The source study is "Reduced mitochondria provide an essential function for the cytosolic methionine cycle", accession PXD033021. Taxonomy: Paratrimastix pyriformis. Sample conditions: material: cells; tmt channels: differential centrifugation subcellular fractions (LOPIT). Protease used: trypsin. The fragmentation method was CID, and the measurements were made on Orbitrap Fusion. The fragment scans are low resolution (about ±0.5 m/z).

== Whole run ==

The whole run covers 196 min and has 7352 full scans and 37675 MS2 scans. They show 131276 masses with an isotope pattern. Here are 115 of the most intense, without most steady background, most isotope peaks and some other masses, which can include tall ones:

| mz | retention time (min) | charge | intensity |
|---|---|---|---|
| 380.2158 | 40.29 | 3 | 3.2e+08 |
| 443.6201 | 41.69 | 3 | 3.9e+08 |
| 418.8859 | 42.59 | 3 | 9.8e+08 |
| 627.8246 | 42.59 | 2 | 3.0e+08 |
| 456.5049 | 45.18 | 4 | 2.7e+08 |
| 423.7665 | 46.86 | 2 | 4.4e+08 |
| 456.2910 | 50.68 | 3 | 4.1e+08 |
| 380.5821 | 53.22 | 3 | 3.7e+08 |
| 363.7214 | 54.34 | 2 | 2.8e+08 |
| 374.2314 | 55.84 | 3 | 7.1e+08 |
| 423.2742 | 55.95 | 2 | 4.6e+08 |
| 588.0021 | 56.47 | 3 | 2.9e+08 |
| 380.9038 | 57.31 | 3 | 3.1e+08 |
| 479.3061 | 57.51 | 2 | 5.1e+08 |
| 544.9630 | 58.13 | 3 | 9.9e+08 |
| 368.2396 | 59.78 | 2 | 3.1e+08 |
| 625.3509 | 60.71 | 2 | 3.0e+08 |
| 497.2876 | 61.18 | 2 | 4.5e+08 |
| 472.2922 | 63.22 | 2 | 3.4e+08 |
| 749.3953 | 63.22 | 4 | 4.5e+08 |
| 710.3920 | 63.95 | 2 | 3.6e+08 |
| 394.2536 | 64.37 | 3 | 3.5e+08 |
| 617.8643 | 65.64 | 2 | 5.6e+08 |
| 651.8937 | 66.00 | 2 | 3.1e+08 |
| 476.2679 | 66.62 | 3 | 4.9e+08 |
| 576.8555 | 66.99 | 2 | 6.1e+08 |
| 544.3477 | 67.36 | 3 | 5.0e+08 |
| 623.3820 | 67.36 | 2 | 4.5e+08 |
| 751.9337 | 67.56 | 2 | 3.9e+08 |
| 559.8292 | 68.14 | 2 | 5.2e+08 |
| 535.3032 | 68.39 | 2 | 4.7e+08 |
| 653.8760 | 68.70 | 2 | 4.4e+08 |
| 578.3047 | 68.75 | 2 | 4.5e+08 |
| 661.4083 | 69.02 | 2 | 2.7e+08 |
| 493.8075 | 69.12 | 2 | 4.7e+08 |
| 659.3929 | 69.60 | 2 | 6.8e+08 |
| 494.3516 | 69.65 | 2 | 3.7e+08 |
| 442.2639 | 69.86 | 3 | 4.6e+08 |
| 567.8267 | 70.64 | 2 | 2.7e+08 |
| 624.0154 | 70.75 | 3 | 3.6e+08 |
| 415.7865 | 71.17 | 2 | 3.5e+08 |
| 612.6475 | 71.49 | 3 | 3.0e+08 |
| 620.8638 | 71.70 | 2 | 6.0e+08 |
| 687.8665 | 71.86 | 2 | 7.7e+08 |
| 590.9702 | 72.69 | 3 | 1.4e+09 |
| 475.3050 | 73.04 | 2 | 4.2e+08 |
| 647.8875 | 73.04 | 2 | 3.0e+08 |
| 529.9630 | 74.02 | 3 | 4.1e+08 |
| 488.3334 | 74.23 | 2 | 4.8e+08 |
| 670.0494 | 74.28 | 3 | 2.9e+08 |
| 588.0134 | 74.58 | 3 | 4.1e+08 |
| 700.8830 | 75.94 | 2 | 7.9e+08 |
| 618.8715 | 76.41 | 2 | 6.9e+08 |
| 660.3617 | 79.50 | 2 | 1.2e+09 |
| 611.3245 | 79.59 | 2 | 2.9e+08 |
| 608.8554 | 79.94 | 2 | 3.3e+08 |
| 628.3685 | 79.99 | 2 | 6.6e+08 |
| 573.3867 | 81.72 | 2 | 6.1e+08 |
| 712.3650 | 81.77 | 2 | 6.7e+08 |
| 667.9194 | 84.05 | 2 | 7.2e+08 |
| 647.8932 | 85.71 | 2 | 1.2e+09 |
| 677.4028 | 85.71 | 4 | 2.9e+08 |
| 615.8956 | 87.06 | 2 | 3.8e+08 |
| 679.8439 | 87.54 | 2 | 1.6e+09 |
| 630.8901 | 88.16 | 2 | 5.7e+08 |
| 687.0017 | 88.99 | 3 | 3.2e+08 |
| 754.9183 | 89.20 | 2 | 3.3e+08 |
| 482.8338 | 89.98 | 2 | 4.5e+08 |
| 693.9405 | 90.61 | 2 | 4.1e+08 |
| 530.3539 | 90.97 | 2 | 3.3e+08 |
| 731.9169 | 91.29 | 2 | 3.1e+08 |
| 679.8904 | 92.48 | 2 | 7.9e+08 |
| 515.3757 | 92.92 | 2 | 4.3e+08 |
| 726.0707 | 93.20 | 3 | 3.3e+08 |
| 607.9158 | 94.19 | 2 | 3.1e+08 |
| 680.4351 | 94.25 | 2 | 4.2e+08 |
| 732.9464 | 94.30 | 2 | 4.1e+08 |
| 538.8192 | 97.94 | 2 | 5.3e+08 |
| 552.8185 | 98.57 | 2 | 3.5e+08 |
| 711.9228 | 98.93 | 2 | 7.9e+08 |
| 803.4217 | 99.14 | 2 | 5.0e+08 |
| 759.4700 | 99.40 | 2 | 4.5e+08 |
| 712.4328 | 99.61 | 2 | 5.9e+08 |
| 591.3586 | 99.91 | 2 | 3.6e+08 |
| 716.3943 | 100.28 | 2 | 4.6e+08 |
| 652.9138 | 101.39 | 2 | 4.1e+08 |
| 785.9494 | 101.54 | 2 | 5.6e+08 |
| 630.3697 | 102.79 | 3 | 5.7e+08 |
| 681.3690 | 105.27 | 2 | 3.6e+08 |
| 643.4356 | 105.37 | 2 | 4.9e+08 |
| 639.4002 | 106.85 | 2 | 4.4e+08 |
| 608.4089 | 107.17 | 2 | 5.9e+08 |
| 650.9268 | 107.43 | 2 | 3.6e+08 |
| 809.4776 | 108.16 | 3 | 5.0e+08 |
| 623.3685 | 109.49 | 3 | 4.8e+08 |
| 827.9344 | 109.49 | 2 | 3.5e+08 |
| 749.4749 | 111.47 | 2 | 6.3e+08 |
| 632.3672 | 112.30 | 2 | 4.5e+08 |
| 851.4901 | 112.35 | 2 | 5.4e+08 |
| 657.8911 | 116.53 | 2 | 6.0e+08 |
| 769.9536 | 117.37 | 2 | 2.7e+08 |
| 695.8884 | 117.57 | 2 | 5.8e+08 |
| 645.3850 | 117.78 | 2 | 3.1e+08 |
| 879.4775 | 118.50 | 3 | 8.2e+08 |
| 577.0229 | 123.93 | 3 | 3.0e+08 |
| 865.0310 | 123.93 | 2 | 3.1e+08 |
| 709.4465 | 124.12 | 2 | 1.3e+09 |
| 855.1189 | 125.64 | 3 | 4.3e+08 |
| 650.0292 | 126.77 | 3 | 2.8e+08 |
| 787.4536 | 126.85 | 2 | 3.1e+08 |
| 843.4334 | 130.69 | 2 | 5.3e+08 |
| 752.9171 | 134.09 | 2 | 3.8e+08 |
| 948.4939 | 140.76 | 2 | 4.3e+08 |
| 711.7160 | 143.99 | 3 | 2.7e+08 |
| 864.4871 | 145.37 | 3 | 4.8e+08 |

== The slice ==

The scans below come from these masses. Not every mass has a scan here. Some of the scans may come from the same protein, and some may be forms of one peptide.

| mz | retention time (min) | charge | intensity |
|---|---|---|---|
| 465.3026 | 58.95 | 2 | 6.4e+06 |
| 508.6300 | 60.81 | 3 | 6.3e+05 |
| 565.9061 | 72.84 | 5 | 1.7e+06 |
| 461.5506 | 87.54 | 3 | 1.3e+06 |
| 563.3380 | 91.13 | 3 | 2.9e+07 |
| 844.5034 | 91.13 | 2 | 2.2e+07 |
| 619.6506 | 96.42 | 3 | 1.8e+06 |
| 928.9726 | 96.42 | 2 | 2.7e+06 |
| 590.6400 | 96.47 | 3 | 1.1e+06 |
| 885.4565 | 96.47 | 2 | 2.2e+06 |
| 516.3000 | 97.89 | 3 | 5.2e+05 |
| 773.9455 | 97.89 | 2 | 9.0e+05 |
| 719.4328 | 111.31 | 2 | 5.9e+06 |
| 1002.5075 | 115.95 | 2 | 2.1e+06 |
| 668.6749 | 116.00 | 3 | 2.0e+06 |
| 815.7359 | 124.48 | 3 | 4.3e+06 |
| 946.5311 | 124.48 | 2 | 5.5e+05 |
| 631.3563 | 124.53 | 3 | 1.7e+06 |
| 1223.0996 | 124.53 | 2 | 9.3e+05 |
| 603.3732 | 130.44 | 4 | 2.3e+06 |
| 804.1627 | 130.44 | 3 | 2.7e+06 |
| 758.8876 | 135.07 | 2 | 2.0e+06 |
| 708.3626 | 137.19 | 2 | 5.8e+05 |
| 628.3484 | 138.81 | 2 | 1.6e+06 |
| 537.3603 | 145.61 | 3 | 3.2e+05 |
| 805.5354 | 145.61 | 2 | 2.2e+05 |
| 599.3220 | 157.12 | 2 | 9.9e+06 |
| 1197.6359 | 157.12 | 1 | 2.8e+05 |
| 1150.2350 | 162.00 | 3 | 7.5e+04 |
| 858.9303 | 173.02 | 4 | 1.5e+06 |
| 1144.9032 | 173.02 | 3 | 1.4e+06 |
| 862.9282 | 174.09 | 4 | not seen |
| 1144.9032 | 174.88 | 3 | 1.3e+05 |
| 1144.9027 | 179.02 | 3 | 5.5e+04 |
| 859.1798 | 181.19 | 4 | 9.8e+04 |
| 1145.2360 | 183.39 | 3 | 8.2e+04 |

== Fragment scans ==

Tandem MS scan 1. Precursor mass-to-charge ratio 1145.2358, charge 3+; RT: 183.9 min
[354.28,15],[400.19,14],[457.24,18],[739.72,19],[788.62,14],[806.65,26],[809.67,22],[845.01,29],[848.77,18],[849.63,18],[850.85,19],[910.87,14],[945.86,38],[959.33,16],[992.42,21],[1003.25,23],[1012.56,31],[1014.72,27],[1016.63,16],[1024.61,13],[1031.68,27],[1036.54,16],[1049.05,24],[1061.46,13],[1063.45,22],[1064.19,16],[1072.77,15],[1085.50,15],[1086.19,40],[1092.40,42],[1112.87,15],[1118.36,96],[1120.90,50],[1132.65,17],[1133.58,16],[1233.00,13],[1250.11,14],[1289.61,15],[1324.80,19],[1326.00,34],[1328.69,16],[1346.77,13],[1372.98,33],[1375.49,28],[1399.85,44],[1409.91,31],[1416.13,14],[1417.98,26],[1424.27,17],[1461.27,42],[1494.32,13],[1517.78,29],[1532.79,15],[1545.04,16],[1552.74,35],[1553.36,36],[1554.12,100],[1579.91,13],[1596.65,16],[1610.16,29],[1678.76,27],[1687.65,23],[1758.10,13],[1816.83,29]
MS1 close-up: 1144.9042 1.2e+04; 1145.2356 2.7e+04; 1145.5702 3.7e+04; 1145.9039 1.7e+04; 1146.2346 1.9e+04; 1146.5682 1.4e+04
Labelled peaks: 457.24 [y5], 788.62 [y8], 992.42 [y10], 1063.45 [y11], 809.67 [y17++], 1324.80 [y27++], 1687.65 [b14], 1250.11 [b23++], 1552.74 [b29++], 1328.69 [b10-NH3], 400.19 [y4 or b2]
Top candidate: (+229.16)-AVPQC(+57.02)VSDC(+57.02)VDAGVQGAIILSAGFAEMGAPGR at M+1
Est. probability: 0.70
Alternative assignments: (+229.16)-AVPQ(+0.98)C(+57.02)VSDC(+57.02)VDAGVQGAIILSAGFAEMGAPGR, 0.10
Deamidation and a 13C precursor both add about 1 Da.
Protein: Acetyl-CoA synthetase (PAPYR_1269, A0ABQ8UX06), if the peptide is right

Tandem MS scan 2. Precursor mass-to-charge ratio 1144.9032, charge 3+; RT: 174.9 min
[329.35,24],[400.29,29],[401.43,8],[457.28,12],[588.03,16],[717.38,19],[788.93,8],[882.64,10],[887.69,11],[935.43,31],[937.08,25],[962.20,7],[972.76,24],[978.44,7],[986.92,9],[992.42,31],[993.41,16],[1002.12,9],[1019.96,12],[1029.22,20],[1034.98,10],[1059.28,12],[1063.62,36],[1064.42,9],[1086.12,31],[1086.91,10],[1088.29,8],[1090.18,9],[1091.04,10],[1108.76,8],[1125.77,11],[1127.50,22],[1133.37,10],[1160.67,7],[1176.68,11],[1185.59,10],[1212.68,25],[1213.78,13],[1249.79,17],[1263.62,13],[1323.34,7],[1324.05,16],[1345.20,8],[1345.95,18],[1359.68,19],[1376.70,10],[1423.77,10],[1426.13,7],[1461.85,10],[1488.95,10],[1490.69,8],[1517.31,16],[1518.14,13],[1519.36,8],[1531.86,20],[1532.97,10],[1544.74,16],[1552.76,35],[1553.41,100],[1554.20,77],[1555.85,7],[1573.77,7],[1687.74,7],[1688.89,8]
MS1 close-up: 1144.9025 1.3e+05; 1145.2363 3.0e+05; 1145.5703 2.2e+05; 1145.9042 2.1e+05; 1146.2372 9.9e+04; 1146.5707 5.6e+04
Labelled peaks: 329.35 [y3], 457.28 [y5], 717.38 [y7], 935.43 [y9], 992.42 [y10], 1063.62 [y11], 1263.62 [y13], 1376.70 [y14], 986.92 [y21++], 1531.86 [b12], 1687.74 [b14], 937.08 [b16++], 972.76 [b17++], 1029.22 [b18++], 1185.59 [b21++], 1249.79 [b23++], 1323.34 [b24++], 1488.95 [b27++], 1552.76 [b29++], 1359.68 [y14-NH3], 1019.96 [b18-H2O++], 1176.68 [b21-H2O++], 400.29 [y4 or b2], 1133.37 [b20-H2O++ or y12-NH3], 1517.31 [y30++ or b28++], 993.41 [y10 isotope], 1064.42 [y11 isotope], 1532.97 [b12 isotope], 1688.89 [b14 isotope]
Top candidate: (+229.16)-AVPQC(+57.02)VSDC(+57.02)VDAGVQGAIILSAGFAEMGAPGR
Est. probability: 0.90
Protein: Acetyl-CoA synthetase (PAPYR_1269, A0ABQ8UX06)

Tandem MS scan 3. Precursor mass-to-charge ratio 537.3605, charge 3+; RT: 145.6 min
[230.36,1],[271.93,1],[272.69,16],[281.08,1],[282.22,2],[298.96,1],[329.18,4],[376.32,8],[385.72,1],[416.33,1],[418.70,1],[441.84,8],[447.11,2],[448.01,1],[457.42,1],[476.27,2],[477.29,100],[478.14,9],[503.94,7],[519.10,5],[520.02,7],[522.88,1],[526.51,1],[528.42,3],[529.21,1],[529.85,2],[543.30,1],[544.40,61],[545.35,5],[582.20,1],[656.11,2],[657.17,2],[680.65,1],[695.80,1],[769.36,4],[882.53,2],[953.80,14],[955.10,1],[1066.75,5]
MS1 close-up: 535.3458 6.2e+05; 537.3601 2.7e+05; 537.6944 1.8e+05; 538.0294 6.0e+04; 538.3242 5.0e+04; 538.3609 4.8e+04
Labelled peaks: 376.32 [y1], 544.40 [y3], 272.69 [y3++], 329.18 [y4++], 769.36 [b5], 441.84 [b6++], 953.80 [b7], 477.29 [b7++], 1066.75 [b8], 545.35 [y3 isotope]
Top candidate: (+229.16)-IELAIIAIPAK(+229.16)
Est. probability: 0.99
Protein: Acetyl-CoA synthetase (PAPYR_1269, A0ABQ8UX06)

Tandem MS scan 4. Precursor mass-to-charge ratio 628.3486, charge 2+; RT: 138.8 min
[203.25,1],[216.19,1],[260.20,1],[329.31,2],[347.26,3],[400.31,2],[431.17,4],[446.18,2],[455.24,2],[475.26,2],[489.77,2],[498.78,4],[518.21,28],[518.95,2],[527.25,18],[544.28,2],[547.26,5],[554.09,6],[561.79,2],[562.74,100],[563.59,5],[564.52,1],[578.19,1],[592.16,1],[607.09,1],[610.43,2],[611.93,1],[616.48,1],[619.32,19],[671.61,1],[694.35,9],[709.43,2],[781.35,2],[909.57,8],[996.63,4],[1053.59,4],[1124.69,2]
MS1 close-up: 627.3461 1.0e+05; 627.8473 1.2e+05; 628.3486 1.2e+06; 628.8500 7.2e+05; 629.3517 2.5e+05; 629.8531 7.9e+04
Labelled peaks: 260.20 [y3], 347.26 [y4], 709.43 [y7], 329.31 [b1], 400.31 [b2], 547.26 [b3], 694.35 [b4], 781.35 [b5], 909.57 [b6], 996.63 [b7], 1053.59 [b8], 544.28 [y6-H2O], 619.32 [parent-H2O++]
Top candidate: (+229.16)-VAFFSQSGAL
Est. probability: 0.99
Protein: Acetyl-CoA synthetase (PAPYR_1269, A0ABQ8UX06)

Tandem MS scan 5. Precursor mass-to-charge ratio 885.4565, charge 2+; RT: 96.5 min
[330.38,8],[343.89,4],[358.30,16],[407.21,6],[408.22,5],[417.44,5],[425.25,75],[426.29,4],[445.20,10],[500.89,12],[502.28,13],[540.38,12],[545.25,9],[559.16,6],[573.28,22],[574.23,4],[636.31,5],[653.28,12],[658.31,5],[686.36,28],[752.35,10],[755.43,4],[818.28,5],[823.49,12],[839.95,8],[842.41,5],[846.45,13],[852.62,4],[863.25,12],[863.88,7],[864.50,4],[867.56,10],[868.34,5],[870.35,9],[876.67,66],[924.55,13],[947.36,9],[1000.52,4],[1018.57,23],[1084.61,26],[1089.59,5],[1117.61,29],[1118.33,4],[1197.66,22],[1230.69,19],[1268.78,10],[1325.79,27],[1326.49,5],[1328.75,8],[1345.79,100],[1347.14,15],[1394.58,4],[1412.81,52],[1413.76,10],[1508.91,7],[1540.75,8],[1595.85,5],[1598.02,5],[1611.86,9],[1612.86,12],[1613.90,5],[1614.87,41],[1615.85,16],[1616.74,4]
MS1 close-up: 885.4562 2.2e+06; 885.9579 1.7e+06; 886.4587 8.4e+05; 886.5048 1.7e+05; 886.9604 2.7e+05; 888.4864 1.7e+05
Labelled peaks: 425.25 [y3], 540.38 [y4], 653.28 [y5], 752.35 [y6], 823.49 [y7], 924.55 [y8], 1084.61 [y9], 1197.66 [y10], 1268.78 [y11], 1325.79 [y12], 1412.81 [y13], 358.30 [b1], 445.20 [b2], 502.28 [b3], 573.28 [b4], 686.36 [b5], 846.45 [b6], 1018.57 [b8], 1117.61 [b9], 1230.69 [b10], 1345.79 [b11], 1508.91 [b12], 1595.85 [b13], 407.21 [y3-H2O], 636.31 [y5-NH3], 1394.58 [y13-H2O], 1000.52 [b8-H2O], 1328.75 [b11-NH3], 330.38 [a1], 417.44 [a2], 1089.59 [a9], 876.67 [parent-H2O++], 426.29 [y3 isotope], 574.23 [b4 isotope], 1413.76 [y13 isotope]
Top candidate: (+229.16)-QSGALC(+57.02)TAVLDYSR
Est. probability: 0.99
Protein: Acetyl-CoA synthetase (PAPYR_1269, A0ABQ8UX06)

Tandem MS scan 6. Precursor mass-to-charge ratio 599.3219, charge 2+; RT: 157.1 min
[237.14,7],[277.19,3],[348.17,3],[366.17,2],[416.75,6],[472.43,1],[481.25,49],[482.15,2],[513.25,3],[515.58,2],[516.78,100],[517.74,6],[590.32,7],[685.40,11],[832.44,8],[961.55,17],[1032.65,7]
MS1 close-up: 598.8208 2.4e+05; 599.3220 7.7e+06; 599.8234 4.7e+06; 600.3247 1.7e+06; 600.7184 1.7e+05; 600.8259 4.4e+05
Labelled peaks: 237.14 [y2], 366.17 [y3], 513.25 [y4], 685.40 [b4], 832.44 [b5], 961.55 [b6], 1032.65 [b7], 348.17 [y3-H2O], 590.32 [parent-H2O++]
Top candidate: (+229.16)-VNEIFEAF
Est. probability: 0.99
Protein: Acetyl-CoA synthetase (PAPYR_1269, A0ABQ8UX06)

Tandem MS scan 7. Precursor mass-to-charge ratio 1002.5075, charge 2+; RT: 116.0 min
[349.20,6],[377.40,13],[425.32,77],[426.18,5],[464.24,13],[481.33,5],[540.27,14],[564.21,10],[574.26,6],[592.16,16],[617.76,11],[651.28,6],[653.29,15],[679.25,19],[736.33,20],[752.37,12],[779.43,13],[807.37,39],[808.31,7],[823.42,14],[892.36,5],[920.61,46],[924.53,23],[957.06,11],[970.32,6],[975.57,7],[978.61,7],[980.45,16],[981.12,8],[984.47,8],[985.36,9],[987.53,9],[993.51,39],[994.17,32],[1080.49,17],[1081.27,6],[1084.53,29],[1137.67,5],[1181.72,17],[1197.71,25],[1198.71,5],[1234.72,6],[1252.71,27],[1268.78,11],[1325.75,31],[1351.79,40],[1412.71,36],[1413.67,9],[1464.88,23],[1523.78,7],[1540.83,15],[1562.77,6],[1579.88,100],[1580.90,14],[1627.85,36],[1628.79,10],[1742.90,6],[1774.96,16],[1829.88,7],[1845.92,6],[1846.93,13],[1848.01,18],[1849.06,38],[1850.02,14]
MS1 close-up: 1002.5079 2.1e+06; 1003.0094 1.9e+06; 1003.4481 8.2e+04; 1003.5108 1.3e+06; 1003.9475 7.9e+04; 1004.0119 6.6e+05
Compared with scan 5, the neutral mass is about 234.10 Da heavier. Shared peaks include scan 5's y6, y7, y8, y9, y10, y11, y12 and y13. Moved by the same mass: scan 5's b3 to 736.33 (b5 here), b4 to 807.37 (b6 here), b5 to 920.61 (b7 here), b6 to 1080.49 (b8 here), b8 to 1252.71 (b10 here).
Labelled peaks: 425.32 [y3], 540.27 [y4], 653.29 [y5], 752.37 [y6], 823.42 [y7], 924.53 [y8], 1084.53 [y9], 1197.71 [y10], 1268.78 [y11], 1325.75 [y12], 1412.71 [y13], 1540.83 [y14], 1627.85 [y15], 377.40 [b1], 464.24 [b2], 736.33 [b5], 807.37 [b6], 920.61 [b7], 1080.49 [b8], 1181.72 [b9], 1252.71 [b10], 1351.79 [b11], 1464.88 [b12], 1579.88 [b13], 1742.90 [b14], 1829.88 [b15], 1523.78 [y14-NH3], 574.26 [b3-H2O], 1234.72 [b10-H2O], 1562.77 [b13-NH3], 349.20 [a1], 779.43 [a6], 993.51 [parent-H2O++], 426.18 [y3 isotope], 808.31 [b6 isotope], 1198.71 [y10 isotope], 1413.67 [y13 isotope], 1580.90 [b13 isotope], 1628.79 [y15 isotope]
Top candidate: (+229.16)-FSQSGALC(+57.02)TAVLDYSR
Est. probability: 0.99
Protein: Acetyl-CoA synthetase (PAPYR_1269, A0ABQ8UX06)

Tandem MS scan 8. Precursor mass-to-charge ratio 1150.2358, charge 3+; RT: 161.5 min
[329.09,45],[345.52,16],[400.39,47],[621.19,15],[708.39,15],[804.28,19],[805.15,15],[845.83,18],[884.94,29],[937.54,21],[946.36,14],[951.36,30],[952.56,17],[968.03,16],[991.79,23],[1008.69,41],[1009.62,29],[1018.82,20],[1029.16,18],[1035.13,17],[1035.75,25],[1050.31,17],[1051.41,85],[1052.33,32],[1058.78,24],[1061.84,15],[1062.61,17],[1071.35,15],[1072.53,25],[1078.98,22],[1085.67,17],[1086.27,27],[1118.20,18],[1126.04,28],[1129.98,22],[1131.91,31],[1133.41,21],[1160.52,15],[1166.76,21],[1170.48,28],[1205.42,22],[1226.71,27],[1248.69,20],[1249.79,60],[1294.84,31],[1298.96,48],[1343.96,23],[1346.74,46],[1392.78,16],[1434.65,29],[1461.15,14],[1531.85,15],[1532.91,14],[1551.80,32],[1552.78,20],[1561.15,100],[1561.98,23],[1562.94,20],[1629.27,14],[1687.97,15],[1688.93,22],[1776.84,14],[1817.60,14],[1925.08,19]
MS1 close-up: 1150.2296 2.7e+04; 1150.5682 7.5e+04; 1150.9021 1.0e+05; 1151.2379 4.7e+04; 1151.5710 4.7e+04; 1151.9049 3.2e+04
Against scan 2, the neutral mass is about 16.00 Da heavier. The peaks in common include that scan's b12, b14, b18++, b23++ and y3. Shifted by that mass, divided by the ion's charge: that scan's b29++ to 1561.15, y9 to 951.36, y10 to 1008.69, y14 to 1392.78.
Labelled peaks: 329.09 [y3], 804.28 [y8], 951.36 [y9], 1008.69 [y10], 1166.76 [y12], 1392.78 [y14], 1531.85 [b12], 1687.97 [b14], 1029.16 [b18++], 1085.67 [b19++], 1249.79 [b23++], 1561.15 [b29++], 1062.61 [y11-NH3], 1133.41 [b20-H2O++], 1551.80 [b29-H2O++], 400.39 [y4 or b2], 952.56 [y9 isotope], 1009.62 [y10 isotope], 1532.91 [b12 isotope]
Top candidate: (+229.16)-AVPQC(+57.02)VSDC(+57.02)VDAGVQGAIILSAGFAEM(+15.99)GAPGR
Est. probability: 0.90
Protein: Acetyl-CoA synthetase (PAPYR_1269, A0ABQ8UX06)

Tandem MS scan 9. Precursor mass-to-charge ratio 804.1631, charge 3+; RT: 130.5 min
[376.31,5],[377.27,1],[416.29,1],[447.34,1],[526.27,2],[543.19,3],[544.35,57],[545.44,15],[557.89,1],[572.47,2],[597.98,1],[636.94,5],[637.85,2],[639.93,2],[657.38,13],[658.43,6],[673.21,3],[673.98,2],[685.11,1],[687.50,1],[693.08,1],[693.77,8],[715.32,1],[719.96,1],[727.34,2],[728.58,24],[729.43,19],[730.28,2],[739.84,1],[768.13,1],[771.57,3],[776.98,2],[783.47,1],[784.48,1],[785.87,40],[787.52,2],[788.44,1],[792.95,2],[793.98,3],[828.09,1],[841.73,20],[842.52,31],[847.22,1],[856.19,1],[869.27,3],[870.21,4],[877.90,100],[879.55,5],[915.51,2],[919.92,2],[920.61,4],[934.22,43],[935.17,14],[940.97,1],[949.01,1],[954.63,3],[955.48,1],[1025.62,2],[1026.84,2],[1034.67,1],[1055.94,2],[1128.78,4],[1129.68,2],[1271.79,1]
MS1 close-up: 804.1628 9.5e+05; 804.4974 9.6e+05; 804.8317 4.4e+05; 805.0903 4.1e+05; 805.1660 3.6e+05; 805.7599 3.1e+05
Against scan 3, the neutral mass is about 800.41 Da heavier. The peaks in common include scan 3's y1 and y3. Shifted by that mass, divided by the ion's charge: that scan's b7++ to 877.90 (b12++ here).
Labelled peaks: 376.31 [y1], 544.35 [y3], 657.38 [y4], 728.58 [y5], 841.73 [y6], 954.63 [y7], 1025.62 [y8], 1055.94 [y15++], 673.21 [b4], 636.94 [b7++], 785.87 [b10++], 877.90 [b12++], 934.22 [b13++], 377.27 [y1 isotope], 545.44 [y3 isotope], 658.43 [y4 isotope], 955.48 [y7 isotope]
Top candidate: (+229.16)-AC(+57.02)PDK(+229.16)IELAIIAIPAK(+229.16)
Est. probability: 0.99
Protein: Acetyl-CoA synthetase (PAPYR_1269, A0ABQ8UX06)

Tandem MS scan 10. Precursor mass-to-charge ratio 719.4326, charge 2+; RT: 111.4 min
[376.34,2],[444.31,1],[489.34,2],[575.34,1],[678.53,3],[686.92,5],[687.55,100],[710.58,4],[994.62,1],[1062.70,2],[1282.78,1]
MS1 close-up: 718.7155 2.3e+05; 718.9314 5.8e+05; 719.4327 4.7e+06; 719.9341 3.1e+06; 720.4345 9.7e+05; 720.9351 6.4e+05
Labelled peaks: 376.34 [y1], 489.34 [y2], 994.62 [y6], 444.31 [b2], 575.34 [b3], 1062.70 [b7], 710.58 [parent-H2O++]
Top candidate: (+229.16)-TLMM(+15.99)NLLK(+229.16)
Est. probability: 0.85
Alternative assignments: (+229.16)-TLM(+15.99)MNLLK(+229.16), 0.05
The peaks do not settle the modification site.
Protein: Acetyl-CoA synthetase (PAPYR_1269, A0ABQ8UX06)

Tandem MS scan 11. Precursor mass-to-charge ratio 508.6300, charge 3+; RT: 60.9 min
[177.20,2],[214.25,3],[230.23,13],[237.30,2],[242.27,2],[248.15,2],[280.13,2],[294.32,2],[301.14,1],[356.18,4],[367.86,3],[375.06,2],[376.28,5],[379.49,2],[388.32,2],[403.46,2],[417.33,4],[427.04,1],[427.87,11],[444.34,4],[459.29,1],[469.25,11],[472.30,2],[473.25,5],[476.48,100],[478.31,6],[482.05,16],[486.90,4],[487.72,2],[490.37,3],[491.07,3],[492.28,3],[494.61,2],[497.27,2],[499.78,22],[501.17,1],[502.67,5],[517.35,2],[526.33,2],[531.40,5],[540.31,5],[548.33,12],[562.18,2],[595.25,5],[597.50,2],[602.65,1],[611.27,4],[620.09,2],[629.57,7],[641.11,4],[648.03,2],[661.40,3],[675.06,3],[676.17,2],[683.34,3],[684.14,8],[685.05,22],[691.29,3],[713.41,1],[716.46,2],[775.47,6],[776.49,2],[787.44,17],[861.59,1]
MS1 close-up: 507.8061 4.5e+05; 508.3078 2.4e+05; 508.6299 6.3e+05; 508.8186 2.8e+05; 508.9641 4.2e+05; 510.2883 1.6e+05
Labelled peaks: 562.18 [y4], 691.29 [y5], 469.25 [y7++], 417.33 [b3++], 482.05 [b4++], 531.40 [b5++]
Top candidate: (+229.16)-K(+229.16)FVEVC(+57.02)QR
Est. probability: 0.90
Protein: Acetyl-CoA synthetase (PAPYR_1269, A0ABQ8UX06)

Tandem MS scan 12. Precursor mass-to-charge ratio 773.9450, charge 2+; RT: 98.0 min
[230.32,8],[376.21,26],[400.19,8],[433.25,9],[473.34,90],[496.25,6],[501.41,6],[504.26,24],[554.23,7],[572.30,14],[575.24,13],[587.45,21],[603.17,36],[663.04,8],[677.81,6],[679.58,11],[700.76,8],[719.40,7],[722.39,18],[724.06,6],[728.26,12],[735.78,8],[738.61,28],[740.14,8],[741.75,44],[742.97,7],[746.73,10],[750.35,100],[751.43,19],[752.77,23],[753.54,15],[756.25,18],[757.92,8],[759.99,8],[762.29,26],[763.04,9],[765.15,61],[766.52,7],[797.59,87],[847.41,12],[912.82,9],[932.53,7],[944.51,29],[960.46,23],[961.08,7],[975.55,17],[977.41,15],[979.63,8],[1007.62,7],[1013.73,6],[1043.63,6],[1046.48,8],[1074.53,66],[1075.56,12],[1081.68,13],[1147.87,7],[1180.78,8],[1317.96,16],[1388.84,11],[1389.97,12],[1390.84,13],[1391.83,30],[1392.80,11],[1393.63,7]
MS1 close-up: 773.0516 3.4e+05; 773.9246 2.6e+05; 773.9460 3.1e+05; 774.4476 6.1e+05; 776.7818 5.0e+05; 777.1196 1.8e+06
Labelled peaks: 376.21 [y1], 473.34 [y2], 587.45 [y3], 797.59 [y5], 944.51 [y6], 1043.63 [y7], 504.26 [b3], 603.17 [b4], 750.35 [b5], 847.41 [b6], 960.46 [b7], 1074.53 [b8], 575.24 [a4], 722.39 [a5], 932.53 [a7], 765.15 [parent-H2O++], 751.43 [b5 isotope], 1075.56 [b8 isotope]
Top candidate: (+229.16)-GGC(+57.02)VFPINPK(+229.16)
Est. probability: 0.99
Protein: Acetyl-CoA synthetase (PAPYR_1269, A0ABQ8UX06)

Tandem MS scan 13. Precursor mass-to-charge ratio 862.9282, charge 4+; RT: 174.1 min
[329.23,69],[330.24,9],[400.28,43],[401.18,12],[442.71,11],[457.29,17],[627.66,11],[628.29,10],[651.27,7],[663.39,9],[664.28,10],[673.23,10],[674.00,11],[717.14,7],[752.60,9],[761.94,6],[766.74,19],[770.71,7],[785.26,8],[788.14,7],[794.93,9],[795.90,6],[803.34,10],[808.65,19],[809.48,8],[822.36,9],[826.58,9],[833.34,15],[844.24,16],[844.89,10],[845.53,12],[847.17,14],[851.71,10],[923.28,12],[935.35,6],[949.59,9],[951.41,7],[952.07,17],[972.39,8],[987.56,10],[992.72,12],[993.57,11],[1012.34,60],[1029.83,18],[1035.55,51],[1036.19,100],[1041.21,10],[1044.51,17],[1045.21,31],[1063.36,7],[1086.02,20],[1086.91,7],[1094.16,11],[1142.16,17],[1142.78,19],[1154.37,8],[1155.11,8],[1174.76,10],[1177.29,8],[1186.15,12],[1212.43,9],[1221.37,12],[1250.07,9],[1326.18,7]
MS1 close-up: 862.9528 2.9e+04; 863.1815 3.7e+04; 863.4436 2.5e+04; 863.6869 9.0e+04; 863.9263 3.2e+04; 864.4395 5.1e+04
The same neutral mass as scan 8, in a different charge state, but 13 min later. Recurring here: scan 8's b19++, b23++, y3 and y9.
Labelled peaks: 329.23 [y3], 457.29 [y5], 951.41 [y9], 785.26 [b5], 972.39 [b17++], 1086.02 [b19++], 1142.16 [b20++], 1221.37 [b22++], 1250.07 [b23++], 1212.43 [b22-H2O++], 400.28 [y4 or b2]
Top candidate: (+229.16)-AVPQC(+57.02)VSDC(+57.02)VDAGVQGAIILSAGFAEM(+15.99)GAPGR
Est. probability: 0.60
Protein: Acetyl-CoA synthetase (PAPYR_1269, A0ABQ8UX06), if the peptide is right

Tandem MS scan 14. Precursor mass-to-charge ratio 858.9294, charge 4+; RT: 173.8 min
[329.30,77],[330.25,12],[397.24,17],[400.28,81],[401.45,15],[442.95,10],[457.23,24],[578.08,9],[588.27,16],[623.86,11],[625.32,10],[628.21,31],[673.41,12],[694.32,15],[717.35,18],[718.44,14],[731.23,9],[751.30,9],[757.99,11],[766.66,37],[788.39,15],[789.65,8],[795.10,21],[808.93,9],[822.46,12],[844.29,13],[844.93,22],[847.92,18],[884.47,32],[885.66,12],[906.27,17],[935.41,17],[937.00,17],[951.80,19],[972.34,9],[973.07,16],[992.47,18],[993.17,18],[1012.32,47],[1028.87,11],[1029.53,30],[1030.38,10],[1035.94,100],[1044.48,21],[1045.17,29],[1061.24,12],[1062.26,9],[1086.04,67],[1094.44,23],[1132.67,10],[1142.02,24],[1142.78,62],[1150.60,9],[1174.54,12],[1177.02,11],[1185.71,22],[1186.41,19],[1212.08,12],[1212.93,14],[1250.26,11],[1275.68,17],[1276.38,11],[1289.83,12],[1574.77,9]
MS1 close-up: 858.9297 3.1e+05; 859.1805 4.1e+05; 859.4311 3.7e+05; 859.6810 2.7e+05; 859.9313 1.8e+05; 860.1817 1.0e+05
The same neutral mass as scan 2, at another charge. Shared peaks include that scan's b17++, b18++, b21++, y3, y5, y7, y9 and y10.
Labelled peaks: 329.30 [y3], 457.23 [y5], 588.27 [y6], 717.35 [y7], 788.39 [y8], 935.41 [y9], 992.47 [y10], 1150.60 [y12], 951.80 [y20++], 1044.48 [y22++], 625.32 [b4], 884.47 [b6], 766.66 [b12++], 937.00 [b16++], 972.34 [b17++], 1028.87 [b18++], 1086.04 [b19++], 1142.02 [b20++], 1185.71 [b21++], 1212.08 [b22-H2O++], 400.28 [y4 or b2], 885.66 [b6 isotope]
Top candidate: (+229.16)-AVPQC(+57.02)VSDC(+57.02)VDAGVQGAIILSAGFAEMGAPGR
Est. probability: 0.99
Protein: Acetyl-CoA synthetase (PAPYR_1269, A0ABQ8UX06)

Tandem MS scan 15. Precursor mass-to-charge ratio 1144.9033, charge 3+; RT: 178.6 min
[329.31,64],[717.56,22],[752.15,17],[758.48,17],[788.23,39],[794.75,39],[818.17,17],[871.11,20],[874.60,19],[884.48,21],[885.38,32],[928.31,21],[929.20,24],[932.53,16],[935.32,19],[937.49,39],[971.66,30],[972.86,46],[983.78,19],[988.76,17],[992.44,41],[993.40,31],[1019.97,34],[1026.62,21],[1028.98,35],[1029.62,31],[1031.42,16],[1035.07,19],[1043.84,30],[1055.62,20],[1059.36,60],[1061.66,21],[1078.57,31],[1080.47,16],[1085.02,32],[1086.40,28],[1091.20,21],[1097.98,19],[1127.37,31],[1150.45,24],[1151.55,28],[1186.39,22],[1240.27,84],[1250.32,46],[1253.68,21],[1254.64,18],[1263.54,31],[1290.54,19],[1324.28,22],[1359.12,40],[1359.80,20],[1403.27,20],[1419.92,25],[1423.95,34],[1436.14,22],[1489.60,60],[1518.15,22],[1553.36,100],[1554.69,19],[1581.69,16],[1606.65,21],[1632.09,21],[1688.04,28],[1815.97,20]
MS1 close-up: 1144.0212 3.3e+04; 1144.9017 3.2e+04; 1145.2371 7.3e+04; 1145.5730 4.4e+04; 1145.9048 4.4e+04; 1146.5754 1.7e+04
Same precursor as scan 2, but 4 min later. Shared peaks include that scan's b17++, b18++, y3, y9, y10 and y13.
Labelled peaks: 329.31 [y3], 788.23 [y8], 935.32 [y9], 992.44 [y10], 1150.45 [y12], 1263.54 [y13], 1489.60 [y15], 884.48 [b6], 1086.40 [b8], 1815.97 [b15], 972.86 [b17++], 1028.98 [b18++], 1359.12 [b25++], 1019.97 [b18-H2O++], 993.40 [y10 isotope]
Top candidate: (+229.16)-AVPQC(+57.02)VSDC(+57.02)VDAGVQGAIILSAGFAEMGAPGR
Est. probability: 0.90
Protein: Acetyl-CoA synthetase (PAPYR_1269, A0ABQ8UX06)

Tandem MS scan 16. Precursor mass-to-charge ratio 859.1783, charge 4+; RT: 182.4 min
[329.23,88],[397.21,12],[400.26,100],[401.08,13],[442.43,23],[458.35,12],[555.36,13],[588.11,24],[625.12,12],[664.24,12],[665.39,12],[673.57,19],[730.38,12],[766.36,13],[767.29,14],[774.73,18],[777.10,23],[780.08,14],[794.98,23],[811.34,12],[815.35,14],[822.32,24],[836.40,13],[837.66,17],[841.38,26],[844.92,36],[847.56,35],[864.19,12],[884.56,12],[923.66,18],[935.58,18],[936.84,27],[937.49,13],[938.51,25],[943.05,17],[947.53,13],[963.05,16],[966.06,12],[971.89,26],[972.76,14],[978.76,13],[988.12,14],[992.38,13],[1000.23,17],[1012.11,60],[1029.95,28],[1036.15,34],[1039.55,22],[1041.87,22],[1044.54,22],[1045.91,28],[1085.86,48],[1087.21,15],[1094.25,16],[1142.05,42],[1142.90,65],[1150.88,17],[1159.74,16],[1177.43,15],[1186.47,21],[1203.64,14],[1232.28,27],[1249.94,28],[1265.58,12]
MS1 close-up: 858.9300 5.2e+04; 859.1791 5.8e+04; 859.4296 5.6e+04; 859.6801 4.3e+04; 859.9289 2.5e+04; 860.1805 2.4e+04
Labelled peaks: 329.23 [y3], 935.58 [y9], 992.38 [y10], 1044.54 [y22++], 1094.25 [y23++], 884.56 [b6], 1085.86 [b19++], 1142.05 [b20++], 1249.94 [b23++], 400.26 [y4 or b2]
Top candidate: (+229.16)-AVPQC(+57.02)VSDC(+57.02)VDAGVQGAIILSAGFAEMGAPGR at M+1
Est. probability: 0.85
Protein: Acetyl-CoA synthetase (PAPYR_1269, A0ABQ8UX06)

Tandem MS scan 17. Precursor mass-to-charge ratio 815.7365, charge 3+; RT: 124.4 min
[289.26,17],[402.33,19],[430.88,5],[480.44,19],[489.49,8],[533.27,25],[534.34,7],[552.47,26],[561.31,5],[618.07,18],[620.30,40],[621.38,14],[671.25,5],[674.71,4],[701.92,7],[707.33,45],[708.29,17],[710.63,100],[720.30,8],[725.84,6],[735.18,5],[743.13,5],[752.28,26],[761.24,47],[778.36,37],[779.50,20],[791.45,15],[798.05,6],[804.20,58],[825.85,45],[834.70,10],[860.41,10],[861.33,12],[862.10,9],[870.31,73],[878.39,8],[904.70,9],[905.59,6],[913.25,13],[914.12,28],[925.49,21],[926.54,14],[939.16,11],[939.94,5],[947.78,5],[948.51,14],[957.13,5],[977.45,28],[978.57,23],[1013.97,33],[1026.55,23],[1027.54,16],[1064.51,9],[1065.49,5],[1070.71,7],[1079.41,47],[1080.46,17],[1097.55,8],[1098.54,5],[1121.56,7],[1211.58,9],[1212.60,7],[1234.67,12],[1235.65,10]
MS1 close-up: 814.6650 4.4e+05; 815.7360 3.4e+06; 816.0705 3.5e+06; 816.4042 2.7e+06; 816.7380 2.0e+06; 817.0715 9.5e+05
Labelled peaks: 289.26 [y2], 402.33 [y3], 533.27 [y4], 620.30 [y5], 707.33 [y6], 778.36 [y7], 925.49 [y8], 1026.55 [y9], 1097.55 [y10], 1211.58 [y11], 720.30 [b4], 791.45 [b5], 878.39 [b6], 977.45 [b7], 1064.51 [b8], 1121.56 [b9], 1234.67 [b10], 618.07 [b10++], 710.63 [b12++], 761.24 [b13++], 834.70 [b14++], 870.31 [b15++], 957.13 [b17++], 1079.41 [b19++], 725.84 [y14-H2O++], 860.41 [b6-H2O], 534.34 [y4 isotope], 621.38 [y5 isotope], 708.29 [y6 isotope], 779.50 [y7 isotope], 926.54 [y8 isotope], 1027.54 [y9 isotope], 1065.49 [b8 isotope], 1098.54 [y10 isotope], 1212.60 [y11 isotope], 1235.65 [b10 isotope]
Top candidate: (+229.16)-C(+57.02)LGC(+57.02)ASVSGLNATFASSMINR
Est. probability: 0.99
Protein: Acetyl-CoA synthetase (PAPYR_1269, A0ABQ8UX06)

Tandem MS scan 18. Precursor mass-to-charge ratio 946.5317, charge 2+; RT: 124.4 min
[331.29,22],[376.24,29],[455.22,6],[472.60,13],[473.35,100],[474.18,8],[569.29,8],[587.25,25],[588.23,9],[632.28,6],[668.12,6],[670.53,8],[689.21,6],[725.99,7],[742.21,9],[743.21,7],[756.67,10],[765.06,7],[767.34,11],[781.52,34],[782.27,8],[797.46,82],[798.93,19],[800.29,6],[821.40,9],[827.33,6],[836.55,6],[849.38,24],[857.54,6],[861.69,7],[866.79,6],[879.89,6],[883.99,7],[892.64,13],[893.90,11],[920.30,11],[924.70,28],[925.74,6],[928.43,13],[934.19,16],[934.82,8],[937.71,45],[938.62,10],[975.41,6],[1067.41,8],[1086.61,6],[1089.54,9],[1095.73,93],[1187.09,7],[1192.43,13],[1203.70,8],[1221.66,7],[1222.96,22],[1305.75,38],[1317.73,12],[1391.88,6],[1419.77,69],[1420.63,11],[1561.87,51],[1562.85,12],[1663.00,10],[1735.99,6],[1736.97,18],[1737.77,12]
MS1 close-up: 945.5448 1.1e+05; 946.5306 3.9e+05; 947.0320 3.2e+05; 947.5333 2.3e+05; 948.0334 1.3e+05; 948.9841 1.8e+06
Compared with scan 12, this peptide measures about 345.17 Da heavier. Shared peaks include that scan's y1, y2, y3 and y5. Shifted by that mass: scan 12's b3 to 849.38 (b6 here), b5 to 1095.73 (b8 here), b6 to 1192.43 (b9 here), b7 to 1305.75 (b10 here), b8 to 1419.77 (b11 here).
Labelled peaks: 376.24 [y1], 473.35 [y2], 587.25 [y3], 797.46 [y5], 1203.70 [y8], 1317.73 [y10], 1561.87 [y12], 781.52 [y12++], 331.29 [b1], 632.28 [b4], 689.21 [b5], 849.38 [b6], 1095.73 [b8], 1192.43 [b9], 1305.75 [b10], 1419.77 [b11], 455.22 [y2-H2O], 569.29 [y3-H2O], 821.40 [a6], 1391.88 [a11], 937.71 [parent-H2O++], 474.18 [y2 isotope], 588.23 [y3 isotope], 1420.63 [b11 isotope], 1562.85 [y12 isotope]
Top candidate: (+229.16)-TPFGGC(+57.02)VFPINPK(+229.16)
Est. probability: 0.99
Protein: Acetyl-CoA synthetase (PAPYR_1269, A0ABQ8UX06)

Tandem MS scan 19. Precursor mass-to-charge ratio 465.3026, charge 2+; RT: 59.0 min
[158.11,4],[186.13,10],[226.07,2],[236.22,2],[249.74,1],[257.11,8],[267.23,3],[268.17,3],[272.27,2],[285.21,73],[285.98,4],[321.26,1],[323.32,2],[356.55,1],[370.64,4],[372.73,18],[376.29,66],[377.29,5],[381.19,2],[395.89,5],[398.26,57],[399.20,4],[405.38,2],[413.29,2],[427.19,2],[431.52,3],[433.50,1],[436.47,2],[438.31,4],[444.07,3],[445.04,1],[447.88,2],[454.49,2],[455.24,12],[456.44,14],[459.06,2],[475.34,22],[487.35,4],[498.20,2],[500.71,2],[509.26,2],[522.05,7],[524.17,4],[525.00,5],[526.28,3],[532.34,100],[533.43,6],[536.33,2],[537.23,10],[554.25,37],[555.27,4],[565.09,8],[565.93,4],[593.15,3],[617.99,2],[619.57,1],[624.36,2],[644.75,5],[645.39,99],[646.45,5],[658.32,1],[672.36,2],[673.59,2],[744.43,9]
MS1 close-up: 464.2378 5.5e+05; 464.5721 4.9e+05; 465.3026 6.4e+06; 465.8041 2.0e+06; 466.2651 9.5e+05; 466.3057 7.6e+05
Labelled peaks: 376.29 [y1], 475.34 [y2], 532.34 [y3], 645.39 [y4], 744.43 [y5], 372.73 [y5++], 186.13 [b2], 285.21 [b3], 398.26 [b4], 455.24 [b5], 554.25 [b6], 267.23 [b3-H2O], 268.17 [b3-NH3], 438.31 [b5-NH3], 537.23 [b6-NH3], 158.11 [a2], 257.11 [a3], 526.28 [a6], 456.44 [parent-H2O++], 377.29 [y1 isotope], 399.20 [b4 isotope], 533.43 [y3 isotope], 555.27 [b6 isotope], 646.45 [y4 isotope]
Top candidate: NAVLGVK(+229.16)
Est. probability: 0.99
Protein: Acetyl-CoA synthetase (PAPYR_1269, A0ABQ8UX06)

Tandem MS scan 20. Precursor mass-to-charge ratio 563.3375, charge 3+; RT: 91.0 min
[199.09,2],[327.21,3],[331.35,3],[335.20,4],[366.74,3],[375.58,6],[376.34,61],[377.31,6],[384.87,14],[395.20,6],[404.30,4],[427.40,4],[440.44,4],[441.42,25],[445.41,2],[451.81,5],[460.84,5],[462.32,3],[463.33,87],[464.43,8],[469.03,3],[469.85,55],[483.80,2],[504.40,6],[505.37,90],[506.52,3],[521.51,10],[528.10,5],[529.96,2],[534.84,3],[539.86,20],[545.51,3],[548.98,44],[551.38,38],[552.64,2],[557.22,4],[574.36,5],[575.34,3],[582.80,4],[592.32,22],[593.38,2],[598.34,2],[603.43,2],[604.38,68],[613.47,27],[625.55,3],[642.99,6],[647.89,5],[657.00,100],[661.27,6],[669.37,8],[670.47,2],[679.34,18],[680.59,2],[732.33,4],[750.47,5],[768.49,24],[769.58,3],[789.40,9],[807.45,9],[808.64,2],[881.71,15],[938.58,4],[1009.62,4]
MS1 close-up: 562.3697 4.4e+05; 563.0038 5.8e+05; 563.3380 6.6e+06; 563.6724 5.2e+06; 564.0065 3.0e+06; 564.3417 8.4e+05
Labelled peaks: 376.34 [y1], 463.33 [y2], 592.32 [y3], 679.34 [y4], 807.45 [y6], 404.30 [y6++], 327.21 [b1], 598.34 [b4], 669.37 [b5], 768.49 [b6], 384.87 [b6++], 881.71 [b7], 441.42 [b7++], 938.58 [b8], 469.85 [b8++], 1009.62 [b9], 505.37 [b9++], 548.98 [b10++], 613.47 [b11++], 657.00 [b12++], 574.36 [y3-H2O], 789.40 [y6-H2O], 539.86 [b10-H2O++], 604.38 [b11-H2O++], 647.89 [b12-H2O++], 377.31 [y1 isotope], 464.43 [y2 isotope], 593.38 [y3 isotope], 670.47 [b5 isotope], 769.58 [b6 isotope], 808.64 [y6 isotope]
Top candidate: (+229.16)-PATVAVIGASESK(+229.16)
Est. probability: 0.99
Protein: Acetyl-CoA synthetase (PAPYR_1269, A0ABQ8UX06)

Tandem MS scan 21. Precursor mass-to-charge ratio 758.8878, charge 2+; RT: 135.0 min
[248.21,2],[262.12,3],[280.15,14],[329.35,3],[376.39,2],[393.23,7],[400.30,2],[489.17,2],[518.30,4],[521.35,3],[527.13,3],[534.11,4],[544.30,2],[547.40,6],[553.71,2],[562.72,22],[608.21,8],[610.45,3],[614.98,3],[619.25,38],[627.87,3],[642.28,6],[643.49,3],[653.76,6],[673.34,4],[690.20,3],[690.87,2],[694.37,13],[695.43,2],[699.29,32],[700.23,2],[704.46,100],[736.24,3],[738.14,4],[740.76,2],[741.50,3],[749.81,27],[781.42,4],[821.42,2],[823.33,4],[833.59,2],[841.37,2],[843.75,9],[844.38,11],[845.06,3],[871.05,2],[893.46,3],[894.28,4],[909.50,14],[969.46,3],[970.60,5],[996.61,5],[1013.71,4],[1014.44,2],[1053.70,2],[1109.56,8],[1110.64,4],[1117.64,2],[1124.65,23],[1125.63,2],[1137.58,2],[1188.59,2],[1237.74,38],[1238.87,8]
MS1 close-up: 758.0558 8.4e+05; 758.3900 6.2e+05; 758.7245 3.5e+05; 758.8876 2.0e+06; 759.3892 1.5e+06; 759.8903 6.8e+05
Relative to scan 4, this peptide measures about 261.08 Da heavier. Shared peaks include that scan's b1, b2, b3, b4, b5, b6, b7 and b8. Shifted by that mass: that scan's y3 to 521.35 (y5 here), y7 to 970.60 (y9 here).
Labelled peaks: 280.15 [y2], 393.23 [y3], 521.35 [y5], 823.33 [y8], 970.60 [y9], 1117.64 [y10], 1188.59 [y11], 329.35 [b1], 400.30 [b2], 547.40 [b3], 694.37 [b4], 781.42 [b5], 909.50 [b6], 996.61 [b7], 1053.70 [b8], 1124.65 [b9], 1237.74 [b10], 262.12 [y2-H2O], 749.81 [parent-H2O++], 695.43 [b4 isotope], 1125.63 [b9 isotope], 1238.87 [b10 isotope]
Top candidate: (+229.16)-VAFFSQSGALC(+57.02)T
Est. probability: 0.99
Protein: Acetyl-CoA synthetase (PAPYR_1269, A0ABQ8UX06)

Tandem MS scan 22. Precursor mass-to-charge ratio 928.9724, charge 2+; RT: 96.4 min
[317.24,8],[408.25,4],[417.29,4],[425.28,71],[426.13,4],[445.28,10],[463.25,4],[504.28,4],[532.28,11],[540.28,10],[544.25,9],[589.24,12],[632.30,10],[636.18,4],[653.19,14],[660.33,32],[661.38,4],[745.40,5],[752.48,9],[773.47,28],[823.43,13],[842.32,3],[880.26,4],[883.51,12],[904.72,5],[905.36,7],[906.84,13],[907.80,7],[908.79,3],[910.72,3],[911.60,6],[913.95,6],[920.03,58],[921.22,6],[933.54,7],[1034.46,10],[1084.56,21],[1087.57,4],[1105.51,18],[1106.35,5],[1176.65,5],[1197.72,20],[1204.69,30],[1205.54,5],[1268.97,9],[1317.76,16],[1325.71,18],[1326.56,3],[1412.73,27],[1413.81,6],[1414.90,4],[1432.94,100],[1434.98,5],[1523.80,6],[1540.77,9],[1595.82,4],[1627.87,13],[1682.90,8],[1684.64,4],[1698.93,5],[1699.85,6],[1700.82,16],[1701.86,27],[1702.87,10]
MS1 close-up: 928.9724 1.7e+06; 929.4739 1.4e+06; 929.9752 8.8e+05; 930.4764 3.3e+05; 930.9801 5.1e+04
Compared with scan 5, the neutral mass is about 87.03 Da heavier. The peaks in common include scan 5's y4, y5, y6, y7, y9, y10, y12 and y13. Shifted by that mass: that scan's b1 to 445.28 (b2 here), b2 to 532.28 (b3 here), b3 to 589.24 (b4 here), b4 to 660.33 (b5 here), b5 to 773.47 (b6 here).
Labelled peaks: 425.28 [y3], 540.28 [y4], 653.19 [y5], 752.48 [y6], 823.43 [y7], 1084.56 [y9], 1197.72 [y10], 1325.71 [y12], 1412.73 [y13], 1540.77 [y14], 317.24 [b1], 445.28 [b2], 532.28 [b3], 589.24 [b4], 660.33 [b5], 773.47 [b6], 933.54 [b7], 1034.46 [b8], 1105.51 [b9], 1204.69 [b10], 1317.76 [b11], 1432.94 [b12], 1595.82 [b13], 1682.90 [b14], 408.25 [y3-NH3], 1523.80 [y14-NH3], 1087.57 [b9-H2O], 417.29 [a2], 504.28 [a3], 632.30 [a5], 745.40 [a6], 1176.65 [a10], 920.03 [parent-H2O++], 426.13 [y3 isotope], 661.38 [b5 isotope], 1106.35 [b9 isotope], 1205.54 [b10 isotope], 1326.56 [y12 isotope], 1413.81 [y13 isotope]
Top candidate: (+229.16)-SQSGALC(+57.02)TAVLDYSR
Est. probability: 0.99
Protein: Acetyl-CoA synthetase (PAPYR_1269, A0ABQ8UX06)

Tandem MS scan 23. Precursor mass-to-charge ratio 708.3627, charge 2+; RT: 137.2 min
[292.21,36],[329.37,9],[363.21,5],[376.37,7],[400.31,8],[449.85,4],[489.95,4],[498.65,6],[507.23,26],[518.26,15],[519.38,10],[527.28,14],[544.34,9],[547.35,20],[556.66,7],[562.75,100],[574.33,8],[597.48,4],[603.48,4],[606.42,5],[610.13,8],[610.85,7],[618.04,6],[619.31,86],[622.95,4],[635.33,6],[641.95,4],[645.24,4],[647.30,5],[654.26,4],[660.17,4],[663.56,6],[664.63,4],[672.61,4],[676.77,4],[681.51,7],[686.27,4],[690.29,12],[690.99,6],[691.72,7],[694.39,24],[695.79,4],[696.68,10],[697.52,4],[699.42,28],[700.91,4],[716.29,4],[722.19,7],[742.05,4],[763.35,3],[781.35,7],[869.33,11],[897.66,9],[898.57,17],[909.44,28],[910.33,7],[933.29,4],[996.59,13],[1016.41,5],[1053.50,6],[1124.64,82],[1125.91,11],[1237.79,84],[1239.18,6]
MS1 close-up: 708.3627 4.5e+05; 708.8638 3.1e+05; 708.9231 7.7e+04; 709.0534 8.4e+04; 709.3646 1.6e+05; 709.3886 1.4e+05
Relative to scan 21, the neutral mass is about 101.05 Da lighter. Recurring here: scan 21's b3, b4, b5, b6, b7, b8, b9 and b10. Shifted by that mass: that scan's y3 to 292.21 (y2 here), y9 to 869.33 (y8 here), y10 to 1016.41 (y9 here).
Labelled peaks: 292.21 [y2], 363.21 [y3], 507.23 [y5], 635.33 [y6], 869.33 [y8], 1016.41 [y9], 329.37 [b1], 400.31 [b2], 547.35 [b3], 694.39 [b4], 781.35 [b5], 909.44 [b6], 996.59 [b7], 1053.50 [b8], 1124.64 [b9], 1237.79 [b10], 699.42 [parent-H2O++], 910.33 [b6 isotope]
Top candidate: (+229.16)-VAFFSQSGALC(+57.02)
Est. probability: 0.99
Protein: Acetyl-CoA synthetase (PAPYR_1269, A0ABQ8UX06)

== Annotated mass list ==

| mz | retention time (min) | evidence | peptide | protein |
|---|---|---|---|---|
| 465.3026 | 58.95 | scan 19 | NAVLGVK(+229.16) | Acetyl-CoA synthetase (A0ABQ8UX06) |
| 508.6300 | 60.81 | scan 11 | (+229.16)-K(+229.16)FVEVC(+57.02)QR | Acetyl-CoA synthetase (A0ABQ8UX06) |
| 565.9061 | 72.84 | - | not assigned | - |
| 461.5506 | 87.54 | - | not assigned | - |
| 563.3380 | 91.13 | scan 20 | (+229.16)-PATVAVIGASESK(+229.16) | Acetyl-CoA synthetase (A0ABQ8UX06) |
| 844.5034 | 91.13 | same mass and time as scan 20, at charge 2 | (+229.16)-PATVAVIGASESK(+229.16) | Acetyl-CoA synthetase (A0ABQ8UX06) |
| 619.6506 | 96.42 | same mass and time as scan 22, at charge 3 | (+229.16)-SQSGALC(+57.02)TAVLDYSR | Acetyl-CoA synthetase (A0ABQ8UX06) |
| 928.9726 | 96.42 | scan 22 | (+229.16)-SQSGALC(+57.02)TAVLDYSR | Acetyl-CoA synthetase (A0ABQ8UX06) |
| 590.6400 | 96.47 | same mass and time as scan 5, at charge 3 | (+229.16)-QSGALC(+57.02)TAVLDYSR | Acetyl-CoA synthetase (A0ABQ8UX06) |
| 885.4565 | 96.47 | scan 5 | (+229.16)-QSGALC(+57.02)TAVLDYSR | Acetyl-CoA synthetase (A0ABQ8UX06) |
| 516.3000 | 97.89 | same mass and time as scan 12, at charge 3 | (+229.16)-GGC(+57.02)VFPINPK(+229.16) | Acetyl-CoA synthetase (A0ABQ8UX06) |
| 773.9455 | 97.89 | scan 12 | (+229.16)-GGC(+57.02)VFPINPK(+229.16) | Acetyl-CoA synthetase (A0ABQ8UX06) |
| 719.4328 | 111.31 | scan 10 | (+229.16)-TLMM(+15.99)NLLK(+229.16) (site uncertain) | Acetyl-CoA synthetase (A0ABQ8UX06) |
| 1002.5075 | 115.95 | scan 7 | (+229.16)-FSQSGALC(+57.02)TAVLDYSR | Acetyl-CoA synthetase (A0ABQ8UX06) |
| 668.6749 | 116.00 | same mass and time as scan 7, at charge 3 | (+229.16)-FSQSGALC(+57.02)TAVLDYSR | Acetyl-CoA synthetase (A0ABQ8UX06) |
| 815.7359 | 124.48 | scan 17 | (+229.16)-C(+57.02)LGC(+57.02)ASVSGLNATFASSMINR | Acetyl-CoA synthetase (A0ABQ8UX06) |
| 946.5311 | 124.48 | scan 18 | (+229.16)-TPFGGC(+57.02)VFPINPK(+229.16) | Acetyl-CoA synthetase (A0ABQ8UX06) |
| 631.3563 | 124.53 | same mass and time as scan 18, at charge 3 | (+229.16)-TPFGGC(+57.02)VFPINPK(+229.16) | Acetyl-CoA synthetase (A0ABQ8UX06) |
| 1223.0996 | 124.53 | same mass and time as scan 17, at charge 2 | (+229.16)-C(+57.02)LGC(+57.02)ASVSGLNATFASSMINR | Acetyl-CoA synthetase (A0ABQ8UX06) |
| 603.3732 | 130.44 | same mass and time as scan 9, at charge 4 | (+229.16)-AC(+57.02)PDK(+229.16)IELAIIAIPAK(+229.16) | Acetyl-CoA synthetase (A0ABQ8UX06) |
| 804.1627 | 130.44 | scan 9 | (+229.16)-AC(+57.02)PDK(+229.16)IELAIIAIPAK(+229.16) | Acetyl-CoA synthetase (A0ABQ8UX06) |
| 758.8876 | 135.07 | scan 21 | (+229.16)-VAFFSQSGALC(+57.02)T | Acetyl-CoA synthetase (A0ABQ8UX06) |
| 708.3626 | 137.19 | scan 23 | (+229.16)-VAFFSQSGALC(+57.02) | Acetyl-CoA synthetase (A0ABQ8UX06) |
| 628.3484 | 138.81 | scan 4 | (+229.16)-VAFFSQSGAL | Acetyl-CoA synthetase (A0ABQ8UX06) |
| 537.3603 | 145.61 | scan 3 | (+229.16)-IELAIIAIPAK(+229.16) | Acetyl-CoA synthetase (A0ABQ8UX06) |
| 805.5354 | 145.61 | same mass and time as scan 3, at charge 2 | (+229.16)-IELAIIAIPAK(+229.16) | Acetyl-CoA synthetase (A0ABQ8UX06) |
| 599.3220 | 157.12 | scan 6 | (+229.16)-VNEIFEAF | Acetyl-CoA synthetase (A0ABQ8UX06) |
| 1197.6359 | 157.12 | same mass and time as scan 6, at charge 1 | (+229.16)-VNEIFEAF | Acetyl-CoA synthetase (A0ABQ8UX06) |
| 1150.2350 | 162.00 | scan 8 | (+229.16)-AVPQC(+57.02)VSDC(+57.02)VDAGVQGAIILSAGFAEM(+15.99)GAPGR | Acetyl-CoA synthetase (A0ABQ8UX06) |
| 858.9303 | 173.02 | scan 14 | (+229.16)-AVPQC(+57.02)VSDC(+57.02)VDAGVQGAIILSAGFAEMGAPGR | Acetyl-CoA synthetase (A0ABQ8UX06) |
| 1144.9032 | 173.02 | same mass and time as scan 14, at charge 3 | (+229.16)-AVPQC(+57.02)VSDC(+57.02)VDAGVQGAIILSAGFAEMGAPGR | Acetyl-CoA synthetase (A0ABQ8UX06) |
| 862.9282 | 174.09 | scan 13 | (+229.16)-AVPQC(+57.02)VSDC(+57.02)VDAGVQGAIILSAGFAEM(+15.99)GAPGR (uncertain) | Acetyl-CoA synthetase (A0ABQ8UX06), if the peptide is right |
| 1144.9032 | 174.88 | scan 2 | (+229.16)-AVPQC(+57.02)VSDC(+57.02)VDAGVQGAIILSAGFAEMGAPGR | Acetyl-CoA synthetase (A0ABQ8UX06) |
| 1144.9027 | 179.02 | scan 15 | (+229.16)-AVPQC(+57.02)VSDC(+57.02)VDAGVQGAIILSAGFAEMGAPGR | Acetyl-CoA synthetase (A0ABQ8UX06) |
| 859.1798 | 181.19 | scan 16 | (+229.16)-AVPQC(+57.02)VSDC(+57.02)VDAGVQGAIILSAGFAEMGAPGR at M+1 | Acetyl-CoA synthetase (A0ABQ8UX06) |
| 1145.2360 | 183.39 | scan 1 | (+229.16)-AVPQC(+57.02)VSDC(+57.02)VDAGVQGAIILSAGFAEMGAPGR at M+1 (uncertain) | Acetyl-CoA synthetase (A0ABQ8UX06), if the peptide is right |

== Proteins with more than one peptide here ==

- Scans 2, 3, 4, 5, 6, 7, 8, 9, 10, 11, 12, 14, 15, 16, 17, 18, 19, 20, 21, 22 and 23: 17 peptides of Acetyl-CoA synthetase (PAPYR_1269, A0ABQ8UX06). These scans cover residues 144-156, 161-181, 183-189, 196-243, 265-285, 288-306, 354-361 and 409-416 of its 862 residues. Scans 1 and 13 may belong here too.